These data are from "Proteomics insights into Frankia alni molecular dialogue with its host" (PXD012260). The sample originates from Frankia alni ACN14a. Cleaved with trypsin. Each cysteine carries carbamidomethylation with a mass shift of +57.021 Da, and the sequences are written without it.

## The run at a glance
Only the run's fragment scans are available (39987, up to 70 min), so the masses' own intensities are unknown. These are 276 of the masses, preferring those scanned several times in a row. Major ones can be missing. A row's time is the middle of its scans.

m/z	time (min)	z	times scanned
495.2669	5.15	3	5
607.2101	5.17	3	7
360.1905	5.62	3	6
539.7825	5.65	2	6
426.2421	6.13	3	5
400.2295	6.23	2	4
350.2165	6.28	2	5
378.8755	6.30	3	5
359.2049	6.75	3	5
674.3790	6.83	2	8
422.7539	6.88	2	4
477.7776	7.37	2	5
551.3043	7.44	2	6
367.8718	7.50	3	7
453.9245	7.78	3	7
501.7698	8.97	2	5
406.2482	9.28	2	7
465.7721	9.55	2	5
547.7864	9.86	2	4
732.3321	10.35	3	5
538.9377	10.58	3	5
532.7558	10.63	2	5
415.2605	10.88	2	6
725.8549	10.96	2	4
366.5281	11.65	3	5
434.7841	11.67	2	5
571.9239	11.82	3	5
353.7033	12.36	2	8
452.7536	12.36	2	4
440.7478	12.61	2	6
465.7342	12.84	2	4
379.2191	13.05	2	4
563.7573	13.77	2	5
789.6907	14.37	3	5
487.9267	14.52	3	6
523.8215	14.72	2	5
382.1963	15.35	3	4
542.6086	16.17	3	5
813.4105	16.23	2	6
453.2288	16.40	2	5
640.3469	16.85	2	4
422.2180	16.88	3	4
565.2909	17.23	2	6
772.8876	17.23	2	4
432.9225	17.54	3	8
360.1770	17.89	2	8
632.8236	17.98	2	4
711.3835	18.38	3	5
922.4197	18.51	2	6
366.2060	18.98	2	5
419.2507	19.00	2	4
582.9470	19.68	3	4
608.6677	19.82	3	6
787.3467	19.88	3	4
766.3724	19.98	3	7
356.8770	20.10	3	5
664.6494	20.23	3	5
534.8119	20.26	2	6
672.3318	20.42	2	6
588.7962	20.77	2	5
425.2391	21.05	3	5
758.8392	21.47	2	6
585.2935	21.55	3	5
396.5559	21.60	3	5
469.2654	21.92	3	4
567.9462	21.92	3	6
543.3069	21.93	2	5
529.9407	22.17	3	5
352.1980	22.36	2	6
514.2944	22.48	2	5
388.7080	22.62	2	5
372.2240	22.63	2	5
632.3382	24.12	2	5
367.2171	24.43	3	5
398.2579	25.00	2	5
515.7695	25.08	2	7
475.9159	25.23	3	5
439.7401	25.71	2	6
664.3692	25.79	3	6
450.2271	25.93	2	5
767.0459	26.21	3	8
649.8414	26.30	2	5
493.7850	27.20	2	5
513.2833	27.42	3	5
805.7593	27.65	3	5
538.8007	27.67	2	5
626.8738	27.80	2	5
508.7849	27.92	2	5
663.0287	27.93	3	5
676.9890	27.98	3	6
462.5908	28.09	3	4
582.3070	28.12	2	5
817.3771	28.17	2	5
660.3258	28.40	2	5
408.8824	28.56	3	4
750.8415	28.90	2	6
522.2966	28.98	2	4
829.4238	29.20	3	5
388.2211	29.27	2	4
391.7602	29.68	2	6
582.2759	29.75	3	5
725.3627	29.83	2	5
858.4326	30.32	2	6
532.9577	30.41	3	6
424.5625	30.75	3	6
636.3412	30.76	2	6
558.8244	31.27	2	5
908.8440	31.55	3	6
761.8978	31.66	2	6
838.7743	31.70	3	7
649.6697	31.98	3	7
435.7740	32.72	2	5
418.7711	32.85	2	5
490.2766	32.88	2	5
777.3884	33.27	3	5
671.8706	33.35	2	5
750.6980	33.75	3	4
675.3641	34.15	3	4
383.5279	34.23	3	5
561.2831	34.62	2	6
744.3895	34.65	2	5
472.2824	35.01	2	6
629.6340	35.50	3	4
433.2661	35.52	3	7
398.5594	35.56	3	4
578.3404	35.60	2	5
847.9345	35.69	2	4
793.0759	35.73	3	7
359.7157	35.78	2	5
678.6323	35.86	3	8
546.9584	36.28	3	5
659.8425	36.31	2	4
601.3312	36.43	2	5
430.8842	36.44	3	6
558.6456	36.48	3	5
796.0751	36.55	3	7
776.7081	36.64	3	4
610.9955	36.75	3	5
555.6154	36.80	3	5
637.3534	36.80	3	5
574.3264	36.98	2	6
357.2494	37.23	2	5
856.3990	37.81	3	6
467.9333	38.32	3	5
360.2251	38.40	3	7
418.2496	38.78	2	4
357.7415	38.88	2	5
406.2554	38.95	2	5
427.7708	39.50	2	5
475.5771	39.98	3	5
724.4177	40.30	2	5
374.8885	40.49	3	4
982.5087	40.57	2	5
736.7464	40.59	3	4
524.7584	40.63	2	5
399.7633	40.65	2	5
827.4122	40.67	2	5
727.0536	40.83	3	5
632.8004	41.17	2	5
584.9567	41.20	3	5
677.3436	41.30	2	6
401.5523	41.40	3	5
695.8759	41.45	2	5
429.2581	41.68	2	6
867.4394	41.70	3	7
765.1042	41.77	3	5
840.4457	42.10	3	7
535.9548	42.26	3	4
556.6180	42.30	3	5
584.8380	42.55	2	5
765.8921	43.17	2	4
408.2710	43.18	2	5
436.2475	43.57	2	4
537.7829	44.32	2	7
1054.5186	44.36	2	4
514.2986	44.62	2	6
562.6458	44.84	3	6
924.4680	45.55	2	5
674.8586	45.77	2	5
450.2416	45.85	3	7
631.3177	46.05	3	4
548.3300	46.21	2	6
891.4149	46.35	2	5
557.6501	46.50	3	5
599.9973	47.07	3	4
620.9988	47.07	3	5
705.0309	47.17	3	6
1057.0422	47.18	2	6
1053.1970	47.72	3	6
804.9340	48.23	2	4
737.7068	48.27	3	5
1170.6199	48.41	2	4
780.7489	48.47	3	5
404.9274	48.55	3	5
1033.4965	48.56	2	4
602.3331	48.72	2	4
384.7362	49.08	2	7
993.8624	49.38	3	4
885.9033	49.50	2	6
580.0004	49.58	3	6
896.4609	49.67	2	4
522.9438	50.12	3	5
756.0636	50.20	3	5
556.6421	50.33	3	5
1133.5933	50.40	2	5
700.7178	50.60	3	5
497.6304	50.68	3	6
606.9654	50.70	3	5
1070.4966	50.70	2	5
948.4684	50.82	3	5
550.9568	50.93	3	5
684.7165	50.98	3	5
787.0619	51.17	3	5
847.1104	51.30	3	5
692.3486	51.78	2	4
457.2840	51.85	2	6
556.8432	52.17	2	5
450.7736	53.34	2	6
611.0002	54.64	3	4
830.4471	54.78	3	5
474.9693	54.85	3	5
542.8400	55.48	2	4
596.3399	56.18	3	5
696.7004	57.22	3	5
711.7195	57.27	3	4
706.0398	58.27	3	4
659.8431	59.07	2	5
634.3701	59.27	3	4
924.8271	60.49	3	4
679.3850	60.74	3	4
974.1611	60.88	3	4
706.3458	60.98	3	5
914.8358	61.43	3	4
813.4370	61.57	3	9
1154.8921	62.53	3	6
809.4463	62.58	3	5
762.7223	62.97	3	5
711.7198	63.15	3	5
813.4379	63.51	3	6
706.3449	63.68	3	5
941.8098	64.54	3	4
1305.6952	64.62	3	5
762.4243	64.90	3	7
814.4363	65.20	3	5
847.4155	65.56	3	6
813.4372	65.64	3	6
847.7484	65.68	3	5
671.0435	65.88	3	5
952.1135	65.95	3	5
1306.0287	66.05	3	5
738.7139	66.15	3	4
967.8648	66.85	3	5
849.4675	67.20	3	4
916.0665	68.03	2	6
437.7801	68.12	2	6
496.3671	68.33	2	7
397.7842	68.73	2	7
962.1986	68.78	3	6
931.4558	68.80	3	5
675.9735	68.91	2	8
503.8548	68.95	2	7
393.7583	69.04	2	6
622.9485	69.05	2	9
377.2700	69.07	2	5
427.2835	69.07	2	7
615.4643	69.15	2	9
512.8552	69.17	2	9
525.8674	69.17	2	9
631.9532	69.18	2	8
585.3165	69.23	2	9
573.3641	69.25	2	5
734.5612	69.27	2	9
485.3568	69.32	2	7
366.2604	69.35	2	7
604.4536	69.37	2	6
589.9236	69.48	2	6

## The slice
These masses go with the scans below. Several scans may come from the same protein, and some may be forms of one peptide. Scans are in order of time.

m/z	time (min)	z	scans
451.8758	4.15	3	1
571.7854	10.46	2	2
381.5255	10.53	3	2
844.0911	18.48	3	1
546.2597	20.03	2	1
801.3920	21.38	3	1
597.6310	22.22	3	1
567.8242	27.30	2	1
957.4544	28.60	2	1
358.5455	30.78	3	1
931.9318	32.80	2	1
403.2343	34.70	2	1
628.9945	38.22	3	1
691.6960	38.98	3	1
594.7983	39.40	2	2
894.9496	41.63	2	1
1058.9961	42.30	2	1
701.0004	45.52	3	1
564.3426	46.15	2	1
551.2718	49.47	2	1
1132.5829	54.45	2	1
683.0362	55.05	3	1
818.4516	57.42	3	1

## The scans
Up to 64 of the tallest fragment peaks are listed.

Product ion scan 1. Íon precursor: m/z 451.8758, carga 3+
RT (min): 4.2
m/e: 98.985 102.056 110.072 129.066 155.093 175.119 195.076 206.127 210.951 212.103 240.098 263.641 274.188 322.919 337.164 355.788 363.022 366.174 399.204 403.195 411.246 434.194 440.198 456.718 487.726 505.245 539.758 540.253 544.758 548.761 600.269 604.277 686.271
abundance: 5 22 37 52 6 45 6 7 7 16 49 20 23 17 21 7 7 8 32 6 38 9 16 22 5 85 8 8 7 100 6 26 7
Rank 1: EQSPDRDDHVR, probability 99%
Protein: TetR-family transcriptional regulator (FRAAL0235, Q0RU31)
Labelled peaks: 102.056 (a1), 110.072 (H immonium), 175.119 (y1), 206.127 (y3++), 240.098 (b2-H2O), 263.641 (y4++), 274.188 (y2), 337.164 (y8+++), 366.174 (y9+++), 399.204 (y6++), 411.246 (y3), 456.718 (y7++), 505.245 (y8++), 539.758 (y9-H2O++), 540.253 (y9-NH3++), 548.761 (y9++), 604.277 (y10-NH3++)

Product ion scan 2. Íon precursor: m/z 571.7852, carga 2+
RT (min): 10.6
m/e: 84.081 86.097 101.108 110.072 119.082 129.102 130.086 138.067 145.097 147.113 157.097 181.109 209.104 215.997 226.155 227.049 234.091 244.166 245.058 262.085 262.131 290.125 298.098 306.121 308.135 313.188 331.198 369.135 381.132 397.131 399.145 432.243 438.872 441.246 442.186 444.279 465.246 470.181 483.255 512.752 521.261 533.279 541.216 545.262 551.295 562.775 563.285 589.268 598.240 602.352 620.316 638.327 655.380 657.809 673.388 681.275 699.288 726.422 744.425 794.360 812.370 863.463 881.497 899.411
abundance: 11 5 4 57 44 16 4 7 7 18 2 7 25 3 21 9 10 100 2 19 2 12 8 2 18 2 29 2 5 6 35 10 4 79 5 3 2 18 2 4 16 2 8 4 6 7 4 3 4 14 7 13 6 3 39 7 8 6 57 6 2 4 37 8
Rank 1: TCHAAGTLSPK, probability 99%
Protein: Leucine-binding protein domain-containing protein (FRAAL5631, Q0RE48)
Labelled peaks: 84.081 (K-NH3 immonium), 86.097 (L/I immonium), 101.108 (K immonium), 110.072 (H immonium), 129.102 (y1-H2O), 130.086 (y1-NH3), 147.113 (y1), 181.109 (HA-CO internal), 209.104 (HA internal), 226.155 (y2-H2O), 234.091 (a2), 244.166 (y2), 262.085 (b2), 298.098 (CH internal), 313.188 (y3-H2O), 331.198 (y3), 369.135 (CHA internal), 381.132 (b3-H2O), 399.145 (b3), 432.243 (y9-H2O++), 441.246 (y9++), 442.186 (a4), 444.279 (y4), 470.181 (b4), 512.752 (y10-NH3++), 521.261 (y10++), 541.216 (b5), 562.775 (parent-H2O++), 598.240 (b6), 602.352 (y6), 655.380 (y7-H2O), 673.388 (y7), 681.275 (b7-H2O), 699.288 (b7), 726.422 (y8-H2O), 744.425 (y8), 794.360 (b8-H2O), 812.370 (b8), 899.411 (b9)

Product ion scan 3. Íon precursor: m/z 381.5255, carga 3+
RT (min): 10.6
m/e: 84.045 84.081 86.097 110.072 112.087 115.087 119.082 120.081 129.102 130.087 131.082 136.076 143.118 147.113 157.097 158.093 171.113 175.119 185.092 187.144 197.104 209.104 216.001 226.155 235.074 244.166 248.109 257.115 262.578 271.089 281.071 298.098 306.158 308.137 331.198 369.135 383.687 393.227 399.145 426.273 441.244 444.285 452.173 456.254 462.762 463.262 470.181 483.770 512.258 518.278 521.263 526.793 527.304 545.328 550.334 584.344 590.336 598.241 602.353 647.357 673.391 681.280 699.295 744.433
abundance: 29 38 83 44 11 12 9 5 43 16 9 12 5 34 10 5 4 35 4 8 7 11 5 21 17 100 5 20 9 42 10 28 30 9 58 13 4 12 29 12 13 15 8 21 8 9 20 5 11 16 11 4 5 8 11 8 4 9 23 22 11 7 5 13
The same neutral mass as scan 2, at another charge and at about the same time. Shared peaks include scan 2's y2, y3, y4, y6, y7, y8, y9++ and y10++.
Rank 1: TCHAAGTLSPK, probability 99%
Protein: Leucine-binding protein domain-containing protein (FRAAL5631, Q0RE48)
Labelled peaks: 84.081 (K-NH3 immonium), 86.097 (L/I immonium), 110.072 (H immonium), 129.102 (y1-H2O), 130.087 (y1-NH3), 147.113 (y1), 157.097 (y3-H2O++), 185.092 (SP internal), 209.104 (HA internal), 226.155 (y2-H2O), 244.166 (y2), 298.098 (CH internal), 331.198 (y3), 369.135 (CHA internal), 399.145 (b3), 426.273 (y4-H2O), 441.244 (y9++), 444.285 (y4), 452.173 (b4-H2O), 470.181 (b4), 512.258 (y10-H2O++), 521.263 (y10++), 545.328 (y5), 584.344 (y6-H2O), 598.241 (b6), 602.353 (y6), 673.391 (y7), 681.280 (b7-H2O), 699.295 (b7), 744.433 (y8)

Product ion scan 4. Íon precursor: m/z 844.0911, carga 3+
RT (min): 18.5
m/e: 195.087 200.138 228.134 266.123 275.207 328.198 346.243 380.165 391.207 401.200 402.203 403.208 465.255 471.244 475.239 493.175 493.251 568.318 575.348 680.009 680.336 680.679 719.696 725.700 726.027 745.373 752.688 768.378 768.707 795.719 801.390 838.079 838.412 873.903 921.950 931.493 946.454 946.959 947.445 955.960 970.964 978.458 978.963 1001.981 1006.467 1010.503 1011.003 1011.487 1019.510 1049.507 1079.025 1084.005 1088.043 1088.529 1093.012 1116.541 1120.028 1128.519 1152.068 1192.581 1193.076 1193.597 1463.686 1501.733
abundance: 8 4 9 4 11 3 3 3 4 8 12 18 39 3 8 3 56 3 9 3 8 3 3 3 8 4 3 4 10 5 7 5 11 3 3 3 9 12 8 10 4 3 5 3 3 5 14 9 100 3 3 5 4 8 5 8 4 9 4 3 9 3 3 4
Rank 1: GGIAGHPVELVHCNERNDAASAKK, probability 90%
Protein: Leucine-binding protein domain-containing protein (FRAAL5631, Q0RE48)
Labelled peaks: 195.087 (GH internal), 200.138 (a3), 228.134 (b3), 266.123 (AGH internal), 275.207 (y2), 346.243 (y3), 391.207 (GHPV internal), 465.255 (a6), 475.239 (b6-H2O), 493.251 (b6), 575.348 (y6), 768.378 (y21+++), 768.707 (y21+++ isotope), 838.079 (parent-H2O+++), 838.412 (parent-NH3+++), 931.493 (b10), 978.458 (b18++), 978.963 (b18++ isotope), 1010.503 (y18-H2O++), 1011.003 (y18-NH3++), 1019.510 (y18++), 1049.507 (b20++), 1079.025 (y19-H2O++), 1084.005 (b21-H2O++), 1088.043 (y19++), 1093.012 (b21++), 1116.541 (y20++), 1120.028 (b22-NH3++), 1128.519 (b22++), 1152.068 (y21++), 1192.581 (b23++)

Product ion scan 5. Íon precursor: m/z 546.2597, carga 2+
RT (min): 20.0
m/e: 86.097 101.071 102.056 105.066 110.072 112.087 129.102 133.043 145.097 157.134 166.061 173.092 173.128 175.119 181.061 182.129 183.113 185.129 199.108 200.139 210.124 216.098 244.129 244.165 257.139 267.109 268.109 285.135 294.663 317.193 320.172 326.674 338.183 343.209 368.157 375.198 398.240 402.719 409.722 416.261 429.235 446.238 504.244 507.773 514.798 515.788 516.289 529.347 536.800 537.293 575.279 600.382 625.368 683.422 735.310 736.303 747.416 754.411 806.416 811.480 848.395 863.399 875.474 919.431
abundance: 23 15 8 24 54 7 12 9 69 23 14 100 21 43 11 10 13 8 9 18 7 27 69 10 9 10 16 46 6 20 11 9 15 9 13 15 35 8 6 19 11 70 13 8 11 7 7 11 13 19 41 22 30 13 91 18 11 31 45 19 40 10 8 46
Rank 1: TAALCAEAER, probability 99%
Protein: TetR-family transcriptional regulator (FRAAL0235, Q0RU31)
Labelled peaks: 86.097 (L/I immonium), 102.056 (E immonium), 112.087 (R-NH3 immonium), 133.043 (C(cam) immonium), 145.097 (a2), 173.092 (b2), 175.119 (y1), 244.129 (b3), 368.157 (y6++), 375.198 (y3), 504.244 (y4), 575.279 (y5), 735.310 (y6), 848.395 (y7), 919.431 (y8)
Likely co-fragmented peptide: SQQM(ox)ALVAAR [z=2] - 216.098 (b2), 317.193 (y3), 416.261 (y4), 529.347 (y5), 600.382 (y6), 747.416 (y7), 875.474 (y8)

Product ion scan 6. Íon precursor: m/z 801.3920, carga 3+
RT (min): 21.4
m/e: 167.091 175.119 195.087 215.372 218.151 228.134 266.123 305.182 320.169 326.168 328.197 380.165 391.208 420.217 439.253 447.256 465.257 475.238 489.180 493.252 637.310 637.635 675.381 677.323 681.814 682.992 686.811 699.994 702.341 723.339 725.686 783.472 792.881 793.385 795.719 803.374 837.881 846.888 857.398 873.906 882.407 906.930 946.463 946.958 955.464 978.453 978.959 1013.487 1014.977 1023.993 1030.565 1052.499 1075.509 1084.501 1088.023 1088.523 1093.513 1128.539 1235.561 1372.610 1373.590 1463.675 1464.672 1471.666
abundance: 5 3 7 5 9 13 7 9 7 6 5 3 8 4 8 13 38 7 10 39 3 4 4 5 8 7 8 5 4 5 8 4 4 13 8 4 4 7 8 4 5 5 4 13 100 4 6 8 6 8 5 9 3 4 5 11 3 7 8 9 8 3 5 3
Compared with scan 4, the neutral mass is about 128.10 Da lighter. Recurring here: scan 4's b3, b6, b18++ and b22++. Moved by the same mass, divided by the ion's charge: scan 4's y3 to 218.151 (y2 here), y6 to 447.256 (y5 here), y18++ to 955.464 (y17++ here), y19++ to 1023.993 (y18++ here), y20++ to 1052.499 (y19++ here).
Rank 1: GGIAGHPVELVHCNERNDAASAK, probability 99%
Protein: Leucine-binding protein domain-containing protein (FRAAL5631, Q0RE48)
Labelled peaks: 167.091 (GH-CO internal), 195.087 (GH internal), 218.151 (y2), 228.134 (b3), 266.123 (AGH internal), 305.182 (y3), 326.168 (PVE internal), 391.208 (GHPV internal), 439.253 (PVEL internal), 447.256 (y5), 465.257 (a6), 475.238 (b6-H2O), 493.252 (b6), 675.381 (PVELVH internal), 686.811 (y12++), 725.686 (y20+++), 792.881 (y14++), 795.719 (parent-NH3+++), 857.398 (y15++), 906.930 (y16++), 946.463 (y17-H2O++), 946.958 (y17-NH3++), 955.464 (y17++), 978.453 (b18++), 978.959 (b18++ isotope), 1014.977 (y18-H2O++), 1023.993 (y18++), 1030.565 (b11), 1052.499 (y19++), 1075.509 (y10), 1084.501 (b21-NH3++), 1088.023 (y20++), 1088.523 (y20++ isotope), 1128.539 (b22++), 1235.561 (y11), 1372.610 (y12), 1471.666 (y13)

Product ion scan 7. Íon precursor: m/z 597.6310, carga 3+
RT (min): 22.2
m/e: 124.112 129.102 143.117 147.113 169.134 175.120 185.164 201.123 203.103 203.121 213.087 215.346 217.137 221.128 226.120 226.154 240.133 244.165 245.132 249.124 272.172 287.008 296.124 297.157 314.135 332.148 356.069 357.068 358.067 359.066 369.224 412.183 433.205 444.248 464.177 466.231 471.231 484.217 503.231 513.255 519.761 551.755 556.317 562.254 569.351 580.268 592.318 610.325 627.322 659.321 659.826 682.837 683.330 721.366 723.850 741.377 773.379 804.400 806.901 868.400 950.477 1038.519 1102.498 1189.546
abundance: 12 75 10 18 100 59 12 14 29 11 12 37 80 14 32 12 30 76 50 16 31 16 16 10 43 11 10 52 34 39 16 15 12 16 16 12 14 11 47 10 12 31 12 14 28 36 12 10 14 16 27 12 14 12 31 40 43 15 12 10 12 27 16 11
Rank 1: unassigned

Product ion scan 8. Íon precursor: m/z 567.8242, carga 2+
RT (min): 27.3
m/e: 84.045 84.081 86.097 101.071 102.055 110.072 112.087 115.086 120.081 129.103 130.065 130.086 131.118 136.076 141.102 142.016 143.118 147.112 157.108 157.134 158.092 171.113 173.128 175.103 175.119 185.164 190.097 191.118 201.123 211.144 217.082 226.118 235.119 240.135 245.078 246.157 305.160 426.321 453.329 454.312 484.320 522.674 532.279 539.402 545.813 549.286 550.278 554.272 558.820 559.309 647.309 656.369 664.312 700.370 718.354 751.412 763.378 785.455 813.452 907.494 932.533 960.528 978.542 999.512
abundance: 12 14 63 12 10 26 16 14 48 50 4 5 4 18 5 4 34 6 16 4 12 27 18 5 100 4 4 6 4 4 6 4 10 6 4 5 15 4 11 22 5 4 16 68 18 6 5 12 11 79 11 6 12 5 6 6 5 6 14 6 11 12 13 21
Rank 1: RAGVGTGTLFR, probability 90%
Protein: TetR-family transcriptional regulator (FRAAL0235, Q0RU31)
Labelled peaks: 86.097 (L/I immonium), 112.087 (R-NH3 immonium), 120.081 (F immonium), 157.108 (y1-H2O), 158.092 (y1-NH3), 175.119 (y1), 305.160 (y2-NH3), 558.820 (parent-H2O++), 559.309 (parent-NH3++), 700.370 (b8), 751.412 (y7), 813.452 (b9), 907.494 (y9), 932.533 (a10), 960.528 (b10), 978.542 (y10)

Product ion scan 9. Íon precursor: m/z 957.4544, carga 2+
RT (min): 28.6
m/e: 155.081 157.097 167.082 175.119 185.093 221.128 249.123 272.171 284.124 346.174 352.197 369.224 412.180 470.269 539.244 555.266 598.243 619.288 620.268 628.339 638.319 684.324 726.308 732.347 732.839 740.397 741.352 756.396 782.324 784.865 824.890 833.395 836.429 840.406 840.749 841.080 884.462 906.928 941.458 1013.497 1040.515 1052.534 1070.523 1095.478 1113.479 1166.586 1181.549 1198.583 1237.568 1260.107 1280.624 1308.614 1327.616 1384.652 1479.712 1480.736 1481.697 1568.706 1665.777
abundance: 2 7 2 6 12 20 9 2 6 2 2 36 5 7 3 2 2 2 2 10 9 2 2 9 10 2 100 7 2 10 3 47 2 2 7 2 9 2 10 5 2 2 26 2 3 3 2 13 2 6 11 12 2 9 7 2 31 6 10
Rank 1: TFPSPGEQGEQQGTTPPR, probability 99%
Protein: TetR-family transcriptional regulator (FRAAL0235, Q0RU31)
Labelled peaks: 155.081 (PG internal), 157.097 (PS-CO internal), 167.082 (PS-H2O internal), 175.119 (y1), 185.093 (PS internal), 221.128 (a2), 249.123 (b2), 272.171 (y2), 284.124 (PGE internal), 346.174 (b3), 352.197 (y3-NH3), 369.224 (y3), 412.180 (PGEQ internal), 470.269 (y4), 598.243 (PGEQGE internal), 628.339 (y6), 732.347 (y14-H2O++), 732.839 (y14-NH3++), 741.352 (y14++), 756.396 (y7), 784.865 (y15++), 824.890 (y16-NH3++), 833.395 (y16++), 884.462 (y8), 906.928 (y17++), 1013.497 (y9), 1070.523 (y10), 1181.549 (y11-NH3), 1198.583 (y11), 1327.616 (y12), 1384.652 (y13), 1481.697 (y14), 1568.706 (y15), 1665.777 (y16)

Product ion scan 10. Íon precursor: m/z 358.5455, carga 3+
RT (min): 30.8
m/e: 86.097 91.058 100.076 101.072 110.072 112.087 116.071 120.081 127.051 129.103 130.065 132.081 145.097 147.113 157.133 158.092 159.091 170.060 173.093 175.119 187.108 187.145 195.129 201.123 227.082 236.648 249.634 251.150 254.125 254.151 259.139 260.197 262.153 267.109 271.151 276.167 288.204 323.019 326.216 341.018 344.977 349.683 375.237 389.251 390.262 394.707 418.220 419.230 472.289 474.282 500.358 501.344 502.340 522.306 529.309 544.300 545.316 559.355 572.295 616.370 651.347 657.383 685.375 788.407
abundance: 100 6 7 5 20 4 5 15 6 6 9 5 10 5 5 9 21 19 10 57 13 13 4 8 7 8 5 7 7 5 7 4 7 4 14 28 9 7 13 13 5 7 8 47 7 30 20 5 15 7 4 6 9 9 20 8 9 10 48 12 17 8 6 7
Rank 1: NRFPGIITR, probability 99%
Protein: Molybdenum binding protein (modA, Q0RC93)
Labelled peaks: 86.097 (L/I immonium), 112.087 (R-NH3 immonium), 120.081 (F immonium), 158.092 (y1-NH3), 175.119 (y1), 195.129 (y3++), 254.125 (b2-NH3), 259.139 (y2-NH3), 271.151 (b2), 276.167 (y2), 389.251 (y3), 418.220 (b3), 502.340 (y4), 544.300 (a5), 559.355 (y5), 572.295 (b5), 657.383 (a6), 685.375 (b6)

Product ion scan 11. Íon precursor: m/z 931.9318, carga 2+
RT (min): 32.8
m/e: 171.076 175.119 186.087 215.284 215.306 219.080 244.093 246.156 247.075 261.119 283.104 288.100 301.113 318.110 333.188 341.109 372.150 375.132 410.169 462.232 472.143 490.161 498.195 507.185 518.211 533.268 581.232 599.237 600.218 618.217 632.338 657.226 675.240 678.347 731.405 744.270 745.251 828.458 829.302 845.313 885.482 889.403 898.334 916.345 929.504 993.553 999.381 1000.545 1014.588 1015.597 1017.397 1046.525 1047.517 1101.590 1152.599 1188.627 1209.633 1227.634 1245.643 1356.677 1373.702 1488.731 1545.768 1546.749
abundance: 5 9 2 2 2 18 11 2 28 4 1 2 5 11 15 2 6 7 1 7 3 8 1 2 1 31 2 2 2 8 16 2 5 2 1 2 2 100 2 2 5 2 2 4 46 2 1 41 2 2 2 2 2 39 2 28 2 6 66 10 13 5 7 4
Rank 1: DMAGDQGSTATPVVAESAR, probability 99%
Protein: Molybdenum binding protein (modA, Q0RC93)
Labelled peaks: 175.119 (y1), 186.087 (QG internal), 219.080 (a2), 244.093 (DQ internal), 246.156 (y2), 247.075 (b2), 301.113 (GDQ internal), 318.110 (b3), 333.188 (y3), 372.150 (AGDQ internal), 375.132 (b4), 462.232 (y4), 490.161 (b5), 533.268 (y5), 618.217 (b6), 632.338 (y6), 657.226 (b7-H2O), 675.240 (b7), 678.347 (y14-H2O++), 731.405 (y7), 745.251 (b8-NH3), 828.458 (y8), 845.313 (b9-H2O), 916.345 (b10-H2O), 929.504 (y9), 1000.545 (y10), 1017.397 (b11-H2O), 1101.590 (y11), 1188.627 (y12), 1227.634 (y13-H2O), 1245.643 (y13), 1356.677 (y14-NH3), 1373.702 (y14), 1488.731 (y15)

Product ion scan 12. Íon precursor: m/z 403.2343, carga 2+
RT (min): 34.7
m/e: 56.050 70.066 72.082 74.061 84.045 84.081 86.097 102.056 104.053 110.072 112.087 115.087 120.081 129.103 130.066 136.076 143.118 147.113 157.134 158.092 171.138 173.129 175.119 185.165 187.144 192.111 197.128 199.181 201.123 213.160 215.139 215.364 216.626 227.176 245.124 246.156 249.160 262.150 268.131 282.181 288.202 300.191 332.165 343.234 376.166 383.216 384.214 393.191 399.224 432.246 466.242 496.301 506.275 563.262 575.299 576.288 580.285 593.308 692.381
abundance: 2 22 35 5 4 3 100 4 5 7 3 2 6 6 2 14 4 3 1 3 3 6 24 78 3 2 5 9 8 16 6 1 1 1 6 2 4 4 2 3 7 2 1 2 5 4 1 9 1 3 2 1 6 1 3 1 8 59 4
Rank 1: LVSLMSR, probability 99%
Protein: Molybdenum binding protein (modA, Q0RC93)
Labelled peaks: 72.082 (V immonium), 86.097 (L/I immonium), 104.053 (M immonium), 112.087 (R-NH3 immonium), 158.092 (y1-NH3), 173.129 (SL-CO internal), 175.119 (y1), 185.165 (a2), 201.123 (SL internal), 213.160 (b2), 245.124 (y2-NH3), 262.150 (y2), 282.181 (b3-H2O), 300.191 (b3), 332.165 (SLM internal), 376.166 (y3-NH3), 393.191 (y3), 506.275 (y4), 575.299 (y5-H2O), 576.288 (y5-NH3), 593.308 (y5), 692.381 (y6)

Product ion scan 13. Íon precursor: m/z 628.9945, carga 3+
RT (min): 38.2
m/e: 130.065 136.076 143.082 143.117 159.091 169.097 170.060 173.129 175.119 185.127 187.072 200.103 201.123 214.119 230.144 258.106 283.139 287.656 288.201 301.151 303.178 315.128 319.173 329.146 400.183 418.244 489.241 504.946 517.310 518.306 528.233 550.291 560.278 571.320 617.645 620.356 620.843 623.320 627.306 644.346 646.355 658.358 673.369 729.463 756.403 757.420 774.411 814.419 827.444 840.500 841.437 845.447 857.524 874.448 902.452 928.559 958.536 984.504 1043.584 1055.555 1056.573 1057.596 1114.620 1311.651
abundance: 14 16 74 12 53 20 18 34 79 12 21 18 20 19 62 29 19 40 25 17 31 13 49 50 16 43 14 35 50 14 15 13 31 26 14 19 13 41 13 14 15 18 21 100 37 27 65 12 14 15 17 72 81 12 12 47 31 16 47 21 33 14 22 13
Rank 1: WADSGRLPTVLDDAGRR, probability 90%
Protein: Molybdenum binding protein (modA, Q0RC93)
Labelled peaks: 159.091 (W immonium), 175.119 (y1), 230.144 (y4++), 287.656 (y5++), 504.946 (y14+++), 550.291 (y10++), 623.320 (parent-NH3+++), 814.419 (y15++), 841.437 (y16-NH3++), 984.504 (b9), 1311.651 (b12)
Likely co-fragmented peptide: AAGTLATLAADGAR [z=2] - 143.082 (b2), 200.103 (b3), 301.151 (b4), 303.178 (y3), 489.241 (y5), 560.278 (y6), 774.411 (y8), 845.447 (y9), 958.536 (y10)

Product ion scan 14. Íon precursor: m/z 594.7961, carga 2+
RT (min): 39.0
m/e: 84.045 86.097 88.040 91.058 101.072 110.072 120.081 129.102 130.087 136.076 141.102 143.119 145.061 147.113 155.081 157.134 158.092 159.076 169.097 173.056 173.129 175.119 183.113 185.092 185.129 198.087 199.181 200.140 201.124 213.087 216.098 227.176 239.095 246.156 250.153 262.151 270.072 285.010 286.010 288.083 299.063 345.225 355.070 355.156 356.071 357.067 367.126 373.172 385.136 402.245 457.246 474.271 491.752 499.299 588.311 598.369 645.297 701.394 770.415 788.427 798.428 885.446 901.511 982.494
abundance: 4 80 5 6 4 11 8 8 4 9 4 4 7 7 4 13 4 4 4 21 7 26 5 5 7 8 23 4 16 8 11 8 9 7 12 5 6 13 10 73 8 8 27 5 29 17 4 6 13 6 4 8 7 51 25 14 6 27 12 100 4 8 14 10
Rank 1: DGDISLNEVAR, probability 99%
Protein: TetR-family transcriptional regulator (FRAAL0235, Q0RU31)
Labelled peaks: 84.045 (E-H2O immonium), 86.097 (L/I immonium), 88.040 (a1), 145.061 (a2), 158.092 (y1-NH3), 173.056 (b2), 173.129 (IS-CO internal), 175.119 (y1), 183.113 (IS-H2O internal), 201.124 (IS internal), 246.156 (y2), 270.072 (b3-H2O), 288.083 (b3), 345.225 (y3), 373.172 (GDIS internal), 474.271 (y4), 588.311 (y5), 701.394 (y6), 770.415 (y7-H2O), 788.427 (y7), 901.511 (y8)

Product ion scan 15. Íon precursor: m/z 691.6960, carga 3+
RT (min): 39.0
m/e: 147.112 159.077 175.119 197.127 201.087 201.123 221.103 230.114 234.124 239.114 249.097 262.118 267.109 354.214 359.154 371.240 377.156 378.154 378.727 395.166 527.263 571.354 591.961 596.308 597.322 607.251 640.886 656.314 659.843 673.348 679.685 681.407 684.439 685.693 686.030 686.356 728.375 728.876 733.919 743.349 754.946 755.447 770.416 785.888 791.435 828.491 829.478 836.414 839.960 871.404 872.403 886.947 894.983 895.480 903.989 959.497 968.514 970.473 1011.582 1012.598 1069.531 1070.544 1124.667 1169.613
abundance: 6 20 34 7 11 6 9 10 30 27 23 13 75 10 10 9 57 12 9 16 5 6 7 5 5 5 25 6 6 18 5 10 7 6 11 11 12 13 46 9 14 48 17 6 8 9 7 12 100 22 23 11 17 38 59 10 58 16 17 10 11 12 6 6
Rank 1: HEQPDADRLPTELTVPVR, probability 99%
Protein: HicB-like antitoxin of toxin-antitoxin system domain-containing protein (FRAAL6676, Q0RB88)
Labelled peaks: 175.119 (y1), 197.127 (VP internal), 201.123 (TV internal), 239.114 (a2), 249.097 (b2-H2O), 267.109 (b2), 354.214 (y3-NH3), 371.240 (y3), 377.156 (b3-H2O), 395.166 (b3), 571.354 (y5), 607.251 (b5), 640.886 (y11++), 684.439 (y6), 685.693 (parent-H2O+++), 686.030 (parent-H2O+++ isotope), 733.919 (y13++), 743.349 (b13-NH3++), 791.435 (y14++), 839.960 (y15++), 894.983 (y16-H2O++), 895.480 (y16-NH3++), 903.989 (y16++), 959.497 (y17-H2O++), 968.514 (y17++), 1011.582 (y9), 1124.667 (y10)
Likely co-fragmented peptide: SAAEVQADMVVVGASESAGHR [z=3] - 159.077 (b2), 230.114 (b3), 359.154 (b4), 656.314 (y6), 871.404 (y9), 970.473 (y10), 1069.531 (y11)

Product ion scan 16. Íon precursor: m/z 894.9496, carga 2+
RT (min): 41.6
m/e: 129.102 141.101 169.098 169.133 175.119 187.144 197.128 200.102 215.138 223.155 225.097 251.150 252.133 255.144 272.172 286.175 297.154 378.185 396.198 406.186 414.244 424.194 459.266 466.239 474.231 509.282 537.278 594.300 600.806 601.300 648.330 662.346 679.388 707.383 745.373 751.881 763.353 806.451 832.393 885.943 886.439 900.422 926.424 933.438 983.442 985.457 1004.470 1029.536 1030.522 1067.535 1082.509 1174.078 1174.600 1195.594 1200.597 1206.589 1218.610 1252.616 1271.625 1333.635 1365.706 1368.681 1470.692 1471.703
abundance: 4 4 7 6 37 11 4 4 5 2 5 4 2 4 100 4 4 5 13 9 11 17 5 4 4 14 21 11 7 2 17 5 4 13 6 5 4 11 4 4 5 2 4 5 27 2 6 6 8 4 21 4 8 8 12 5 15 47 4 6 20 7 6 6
Rank 1: AGASHLGLVGYDLSASDR, probability 99%
Protein: Leucine-binding protein domain-containing protein (FRAAL5631, Q0RE48)
Labelled peaks: 175.119 (y1), 200.102 (b3), 223.155 (HL-CO internal), 225.097 (SH internal), 251.150 (HL internal), 396.198 (a5), 406.186 (b5-H2O), 424.194 (b5), 509.282 (a6), 537.278 (b6), 594.300 (b7), 648.330 (y6), 679.388 (a8), 707.383 (b8), 751.881 (y14++), 763.353 (y7), 806.451 (b9), 885.943 (parent-H2O++), 886.439 (parent-NH3++), 926.424 (y8), 983.442 (y9), 1082.509 (y10), 1195.594 (y11), 1252.616 (y12), 1365.706 (y13)

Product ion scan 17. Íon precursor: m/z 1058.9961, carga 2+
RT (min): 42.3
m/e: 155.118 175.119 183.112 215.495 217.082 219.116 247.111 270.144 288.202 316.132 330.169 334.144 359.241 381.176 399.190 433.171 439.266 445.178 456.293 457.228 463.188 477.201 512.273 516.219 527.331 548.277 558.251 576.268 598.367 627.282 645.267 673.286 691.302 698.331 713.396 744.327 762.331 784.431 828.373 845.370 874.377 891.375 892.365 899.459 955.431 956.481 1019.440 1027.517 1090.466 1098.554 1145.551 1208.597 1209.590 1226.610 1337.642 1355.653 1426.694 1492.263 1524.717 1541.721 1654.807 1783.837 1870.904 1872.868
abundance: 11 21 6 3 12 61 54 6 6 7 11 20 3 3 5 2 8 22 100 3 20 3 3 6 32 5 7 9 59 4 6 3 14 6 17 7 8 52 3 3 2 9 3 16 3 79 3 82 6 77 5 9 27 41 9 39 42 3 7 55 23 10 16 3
Rank 1: M(ox)VSELDAEQAAGDADAAPALR, probability 99%
Protein: Leucine-binding protein domain-containing protein (FRAAL5631, Q0RE48)
Labelled peaks: 175.119 (y1), 183.112 (b2-CH4SO), 217.082 (SE internal), 219.116 (a2), 247.111 (b2), 270.144 (b3-CH4SO), 288.202 (y2), 316.132 (b3-H2O), 330.169 (SEL internal), 334.144 (b3), 359.241 (y3), 399.190 (b4-CH4SO), 439.266 (y4-NH3), 445.178 (b4-H2O), 456.293 (y4), 463.188 (b4), 512.273 (b5-CH4SO), 527.331 (y5), 548.277 (a5), 576.268 (b5), 598.367 (y6), 673.286 (b6-H2O), 691.302 (b6), 698.331 (b7-CH4SO), 713.396 (y7), 744.327 (b7-H2O), 762.331 (b7), 784.431 (y8), 891.375 (b8), 899.459 (y9), 955.431 (b9-CH4SO), 956.481 (y10), 1019.440 (b9), 1027.517 (y11), 1090.466 (b10), 1098.554 (y12), 1208.597 (y13-H2O), 1209.590 (y13-NH3), 1226.610 (y13), 1337.642 (y14-H2O), 1355.653 (y14), 1426.694 (y15), 1541.721 (y16), 1654.807 (y17), 1783.837 (y18)

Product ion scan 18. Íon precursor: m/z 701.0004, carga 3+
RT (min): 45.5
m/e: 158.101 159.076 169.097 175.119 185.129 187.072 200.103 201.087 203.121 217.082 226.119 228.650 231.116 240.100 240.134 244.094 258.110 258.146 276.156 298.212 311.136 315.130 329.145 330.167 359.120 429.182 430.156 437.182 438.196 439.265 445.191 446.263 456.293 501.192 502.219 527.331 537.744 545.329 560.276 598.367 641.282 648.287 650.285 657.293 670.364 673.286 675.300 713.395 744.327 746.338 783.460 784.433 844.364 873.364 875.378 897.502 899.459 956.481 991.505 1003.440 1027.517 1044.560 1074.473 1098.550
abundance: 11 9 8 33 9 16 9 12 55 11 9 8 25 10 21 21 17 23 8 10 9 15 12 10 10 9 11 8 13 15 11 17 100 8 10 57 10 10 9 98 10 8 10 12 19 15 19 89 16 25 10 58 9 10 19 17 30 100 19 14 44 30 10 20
Against scan 17, this peptide measures about 16.00 Da lighter. Recurring here: scan 17's y5, y6, y7, y8, y9, y10, y11 and y12. Moved by the same mass: scan 17's b2 to 231.116, b5 to 560.276, b6 to 675.300, b7 to 746.338, b8 to 875.378.
Rank 1: MVSELDAEQAAGDADAAPALR, probability 99%
Protein: Leucine-binding protein domain-containing protein (FRAAL5631, Q0RE48)
Labelled peaks: 159.076 (DA-CO internal), 169.097 (AP internal), 175.119 (y1), 185.129 (AL internal), 187.072 (DA internal), 200.103 (QA internal), 201.087 (AE internal), 203.121 (a2), 217.082 (SE internal), 228.650 (y4++), 231.116 (b2), 240.134 (AAP internal), 244.094 (AGD internal), 258.110 (EQ internal), 311.136 (AEQ-H2O internal), 315.130 (AAGD internal), 329.145 (AEQ internal), 330.167 (SEL internal), 359.120 (GDAD internal), 429.182 (b4-H2O), 439.265 (y4-NH3), 445.191 (SELD internal), 456.293 (y4), 527.331 (y5), 560.276 (b5), 598.367 (y6), 657.293 (b6-H2O), 675.300 (b6), 713.395 (y7), 746.338 (b7), 784.433 (y8), 875.378 (b8), 899.459 (y9), 956.481 (y10), 1003.440 (b9), 1027.517 (y11), 1074.473 (b10), 1098.550 (y12)

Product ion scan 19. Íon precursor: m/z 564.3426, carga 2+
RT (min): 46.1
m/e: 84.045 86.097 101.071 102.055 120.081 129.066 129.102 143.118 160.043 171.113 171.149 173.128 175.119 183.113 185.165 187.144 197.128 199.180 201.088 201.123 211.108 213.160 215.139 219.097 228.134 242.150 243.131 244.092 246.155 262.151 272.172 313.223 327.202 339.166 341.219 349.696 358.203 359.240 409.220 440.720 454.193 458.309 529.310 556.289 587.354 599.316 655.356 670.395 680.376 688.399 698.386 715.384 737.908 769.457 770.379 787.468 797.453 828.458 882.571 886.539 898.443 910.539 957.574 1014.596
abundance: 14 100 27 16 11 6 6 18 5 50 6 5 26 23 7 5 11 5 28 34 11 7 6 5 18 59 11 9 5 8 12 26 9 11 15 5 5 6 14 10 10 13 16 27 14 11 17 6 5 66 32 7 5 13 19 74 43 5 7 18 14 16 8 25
Rank 1: IGAVVTEVLAR, probability 99%
Protein: Citramalate synthase (leuA2, Q0RDJ9)
Labelled peaks: 84.045 (E-H2O immonium), 86.097 (L/I immonium), 101.071 (GA-CO internal), 102.055 (E immonium), 129.066 (GA internal), 143.118 (a2), 171.113 (b2), 173.128 (VT-CO internal), 175.119 (y1), 183.113 (VT-H2O internal), 185.165 (VL-CO internal), 201.123 (VT internal), 213.160 (VL internal), 228.134 (GAV internal), 242.150 (b3), 246.155 (y2), 313.223 (a4), 327.202 (GAVV internal), 341.219 (b4), 359.240 (y3), 458.309 (y4), 587.354 (y5), 670.395 (y6-H2O), 688.399 (y6), 787.468 (y7), 886.539 (y8), 957.574 (y9), 1014.596 (y10)
Likely co-fragmented peptide: ERDVVVVLEA [z=2] - 219.097 (y2), 599.316 (b5), 698.386 (b6), 797.453 (b7), 910.539 (b8)

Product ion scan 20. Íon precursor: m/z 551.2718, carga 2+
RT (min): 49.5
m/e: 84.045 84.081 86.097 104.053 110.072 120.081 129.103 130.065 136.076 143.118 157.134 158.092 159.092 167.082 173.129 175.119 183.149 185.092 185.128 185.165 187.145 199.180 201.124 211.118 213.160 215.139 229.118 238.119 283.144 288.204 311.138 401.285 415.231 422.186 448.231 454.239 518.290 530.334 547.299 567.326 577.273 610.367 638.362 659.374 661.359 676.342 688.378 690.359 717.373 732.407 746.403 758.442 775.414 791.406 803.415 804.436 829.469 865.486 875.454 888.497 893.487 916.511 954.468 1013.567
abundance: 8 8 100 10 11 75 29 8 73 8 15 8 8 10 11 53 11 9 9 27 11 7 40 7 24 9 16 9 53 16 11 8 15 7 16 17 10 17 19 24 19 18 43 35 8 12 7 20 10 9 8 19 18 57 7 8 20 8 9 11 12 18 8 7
Rank 1: FYTLESWR, probability 99%
Protein: Citramalate synthase (leuA2, Q0RDJ9)
Labelled peaks: 84.045 (E-H2O immonium), 86.097 (L/I immonium), 120.081 (F immonium), 136.076 (Y immonium), 158.092 (y1-NH3), 159.092 (W immonium), 175.119 (y1), 187.145 (TL-CO internal), 215.139 (TL internal), 283.144 (a2), 311.138 (b2), 448.231 (y3), 577.273 (y4), 690.359 (y5), 791.406 (y6), 954.468 (y7)

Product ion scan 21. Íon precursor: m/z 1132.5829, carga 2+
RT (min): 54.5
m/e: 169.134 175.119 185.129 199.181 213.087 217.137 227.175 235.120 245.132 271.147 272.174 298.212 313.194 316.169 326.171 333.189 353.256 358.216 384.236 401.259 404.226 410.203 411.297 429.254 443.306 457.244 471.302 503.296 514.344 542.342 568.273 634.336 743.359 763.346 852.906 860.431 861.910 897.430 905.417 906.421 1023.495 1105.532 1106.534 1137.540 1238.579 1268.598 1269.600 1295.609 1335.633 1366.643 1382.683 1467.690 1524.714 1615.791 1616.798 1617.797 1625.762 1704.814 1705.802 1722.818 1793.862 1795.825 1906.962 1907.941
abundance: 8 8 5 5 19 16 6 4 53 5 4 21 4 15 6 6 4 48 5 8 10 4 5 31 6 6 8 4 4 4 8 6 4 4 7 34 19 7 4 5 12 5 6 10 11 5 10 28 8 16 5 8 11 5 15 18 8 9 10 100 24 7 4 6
Rank 1: LMIIAPTGTAGTNYPEMVASAR, probability 90%
Protein: Leucine-binding protein domain-containing protein (FRAAL5631, Q0RE48)
Labelled peaks: 175.119 (y1), 185.129 (IA internal), 199.181 (II-CO internal), 217.137 (a2), 227.175 (II internal), 245.132 (b2), 298.212 (IIA internal), 333.189 (y3), 358.216 (b3), 404.226 (y4), 429.254 (MIIA internal), 443.306 (a4), 471.302 (b4), 503.296 (y5), 514.344 (a5), 542.342 (b5), 634.336 (y6), 852.906 (y17-H2O++), 860.431 (y8), 861.910 (y17++), 897.430 (y18++), 1023.495 (y9), 1137.540 (y10), 1238.579 (y11), 1295.609 (y12), 1366.643 (y13), 1467.690 (y14), 1524.714 (y15), 1625.762 (y16), 1704.814 (y17-H2O), 1705.802 (y17-NH3), 1722.818 (y17), 1793.862 (y18)

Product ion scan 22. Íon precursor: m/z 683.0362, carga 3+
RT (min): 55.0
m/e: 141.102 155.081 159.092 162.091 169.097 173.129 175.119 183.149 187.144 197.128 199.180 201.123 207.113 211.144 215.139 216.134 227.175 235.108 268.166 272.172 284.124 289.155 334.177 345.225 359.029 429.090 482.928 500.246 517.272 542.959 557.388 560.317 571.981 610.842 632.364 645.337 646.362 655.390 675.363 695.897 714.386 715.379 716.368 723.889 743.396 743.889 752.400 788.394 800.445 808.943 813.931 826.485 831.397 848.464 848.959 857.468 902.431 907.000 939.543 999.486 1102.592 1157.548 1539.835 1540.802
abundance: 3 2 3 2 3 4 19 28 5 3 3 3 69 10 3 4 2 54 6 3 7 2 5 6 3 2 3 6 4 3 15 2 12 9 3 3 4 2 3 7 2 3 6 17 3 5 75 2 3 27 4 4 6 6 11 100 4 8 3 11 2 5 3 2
Rank 1: SFVPLGPETYNGLDILRR, probability 99%
Protein: Leucine-binding protein domain-containing protein (FRAAL5631, Q0RE48)
Labelled peaks: 155.081 (GP internal), 175.119 (y1), 183.149 (PL-CO internal), 197.128 (VP internal), 199.180 (IL-CO internal), 207.113 (a2), 211.144 (PL internal), 227.175 (IL internal), 235.108 (b2), 268.166 (PLG internal), 284.124 (GPE internal), 334.177 (b3), 557.388 (y4), 560.317 (y9++), 571.981 (y15+++), 610.842 (y10++), 655.390 (y5-NH3), 675.363 (y11++), 715.379 (y12-NH3++), 723.889 (y12++), 743.396 (y13-H2O++), 743.889 (y13-NH3++), 752.400 (y13++), 808.943 (y14++), 848.464 (y15-H2O++), 848.959 (y15-NH3++), 857.468 (y15++), 907.000 (y16++), 939.543 (y8-NH3), 1102.592 (y9-NH3)

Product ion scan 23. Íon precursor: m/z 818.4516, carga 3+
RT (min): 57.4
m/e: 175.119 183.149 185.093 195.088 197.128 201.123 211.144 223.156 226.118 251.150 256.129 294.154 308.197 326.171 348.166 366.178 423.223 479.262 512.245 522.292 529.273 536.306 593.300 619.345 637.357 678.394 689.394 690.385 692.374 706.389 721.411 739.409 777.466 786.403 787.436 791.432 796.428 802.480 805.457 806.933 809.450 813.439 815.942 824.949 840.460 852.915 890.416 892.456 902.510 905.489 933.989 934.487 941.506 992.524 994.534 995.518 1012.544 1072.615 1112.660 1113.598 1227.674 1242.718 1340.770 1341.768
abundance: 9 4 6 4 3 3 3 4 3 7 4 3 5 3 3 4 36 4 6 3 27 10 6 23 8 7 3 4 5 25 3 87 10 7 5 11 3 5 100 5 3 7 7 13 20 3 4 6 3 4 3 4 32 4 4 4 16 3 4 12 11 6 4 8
Rank 1: HLDLGGIVPPLDLTATTPIPGAER, probability 99%
Protein: Leucine-binding protein domain-containing protein (FRAAL5631, Q0RE48)
Labelled peaks: 175.119 (y1), 183.149 (PL-CO internal), 197.128 (VP internal), 211.144 (PL internal), 223.156 (a2), 226.118 (PGA internal), 251.150 (b2), 308.197 (PPL internal), 326.171 (PLD internal), 348.166 (b3-H2O), 366.178 (b3), 423.223 (PPLD internal), 479.262 (b4), 512.245 (y5-NH3), 529.273 (y5), 536.306 (PPLDL internal), 593.300 (b6), 637.357 (PPLDLT internal), 678.394 (a7), 706.389 (b7), 721.411 (b14++), 739.409 (y7), 777.466 (a8), 805.457 (b8), 815.942 (y16-H2O++), 824.949 (y16++), 840.460 (y8), 902.510 (b9), 941.506 (y9), 994.534 (y10-H2O), 995.518 (y10-NH3), 1012.544 (y10), 1113.598 (y11), 1227.674 (b12), 1340.770 (b13)

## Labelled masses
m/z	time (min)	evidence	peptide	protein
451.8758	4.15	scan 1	EQSPDRDDHVR	TetR-family transcriptional regulator (Q0RU31)
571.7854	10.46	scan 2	TCHAAGTLSPK	Leucine-binding protein domain-containing protein (Q0RE48)
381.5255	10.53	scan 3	TCHAAGTLSPK	Leucine-binding protein domain-containing protein (Q0RE48)
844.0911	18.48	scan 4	GGIAGHPVELVHCNERNDAASAKK	Leucine-binding protein domain-containing protein (Q0RE48)
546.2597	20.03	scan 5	TAALCAEAER	TetR-family transcriptional regulator (Q0RU31)
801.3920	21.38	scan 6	GGIAGHPVELVHCNERNDAASAK	Leucine-binding protein domain-containing protein (Q0RE48)
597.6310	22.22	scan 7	unknown	-
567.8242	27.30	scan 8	RAGVGTGTLFR	TetR-family transcriptional regulator (Q0RU31)
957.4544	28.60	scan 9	TFPSPGEQGEQQGTTPPR	TetR-family transcriptional regulator (Q0RU31)
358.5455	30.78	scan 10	NRFPGIITR	modA
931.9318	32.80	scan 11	DMAGDQGSTATPVVAESAR	modA
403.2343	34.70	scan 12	LVSLMSR	modA
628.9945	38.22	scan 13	WADSGRLPTVLDDAGRR	modA
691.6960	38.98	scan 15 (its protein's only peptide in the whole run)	HEQPDADRLPTELTVPVR	HicB-like antitoxin of toxin-antitoxin system domain-containing protein (Q0RB88) (rests on one peptide)
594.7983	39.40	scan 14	DGDISLNEVAR	TetR-family transcriptional regulator (Q0RU31)
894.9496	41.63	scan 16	AGASHLGLVGYDLSASDR	Leucine-binding protein domain-containing protein (Q0RE48)
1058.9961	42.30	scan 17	M(ox)VSELDAEQAAGDADAAPALR	Leucine-binding protein domain-containing protein (Q0RE48)
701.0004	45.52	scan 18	MVSELDAEQAAGDADAAPALR	Leucine-binding protein domain-containing protein (Q0RE48)
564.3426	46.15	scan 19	IGAVVTEVLAR	leuA2
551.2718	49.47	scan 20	FYTLESWR	leuA2
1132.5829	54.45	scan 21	LMIIAPTGTAGTNYPEMVASAR	Leucine-binding protein domain-containing protein (Q0RE48)
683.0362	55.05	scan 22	SFVPLGPETYNGLDILRR	Leucine-binding protein domain-containing protein (Q0RE48)
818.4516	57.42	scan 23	HLDLGGIVPPLDLTATTPIPGAER	Leucine-binding protein domain-containing protein (Q0RE48)

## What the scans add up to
- Scans 1, 5, 8, 9 and 14: 5 peptides of TetR-family transcriptional regulator (FRAAL0235, Q0RU31). These scans cover residues 35-56, 73-82, 170-180 and 192-209 of its 214 residues.
- Scans 2, 3, 4, 6, 16, 17, 18, 21, 22 and 23: 8 peptides of Leucine-binding protein domain-containing protein (FRAAL5631, Q0RE48). These scans cover residues 56-77, 87-110, 182-199, 265-275, 308-328, 368-391 and 408-425 of its 428 residues.
- Scans 10, 11, 12 and 13: 4 peptides of Molybdenum binding protein (modA, Q0RC93). These scans cover residues 23-39, 52-79 and 98-104 of its 135 residues.
- Scans 19 and 20: 2 peptides of Citramalate synthase (leuA2, Q0RDJ9). These scans cover residues 193-203 and 400-407 of its 534 residues.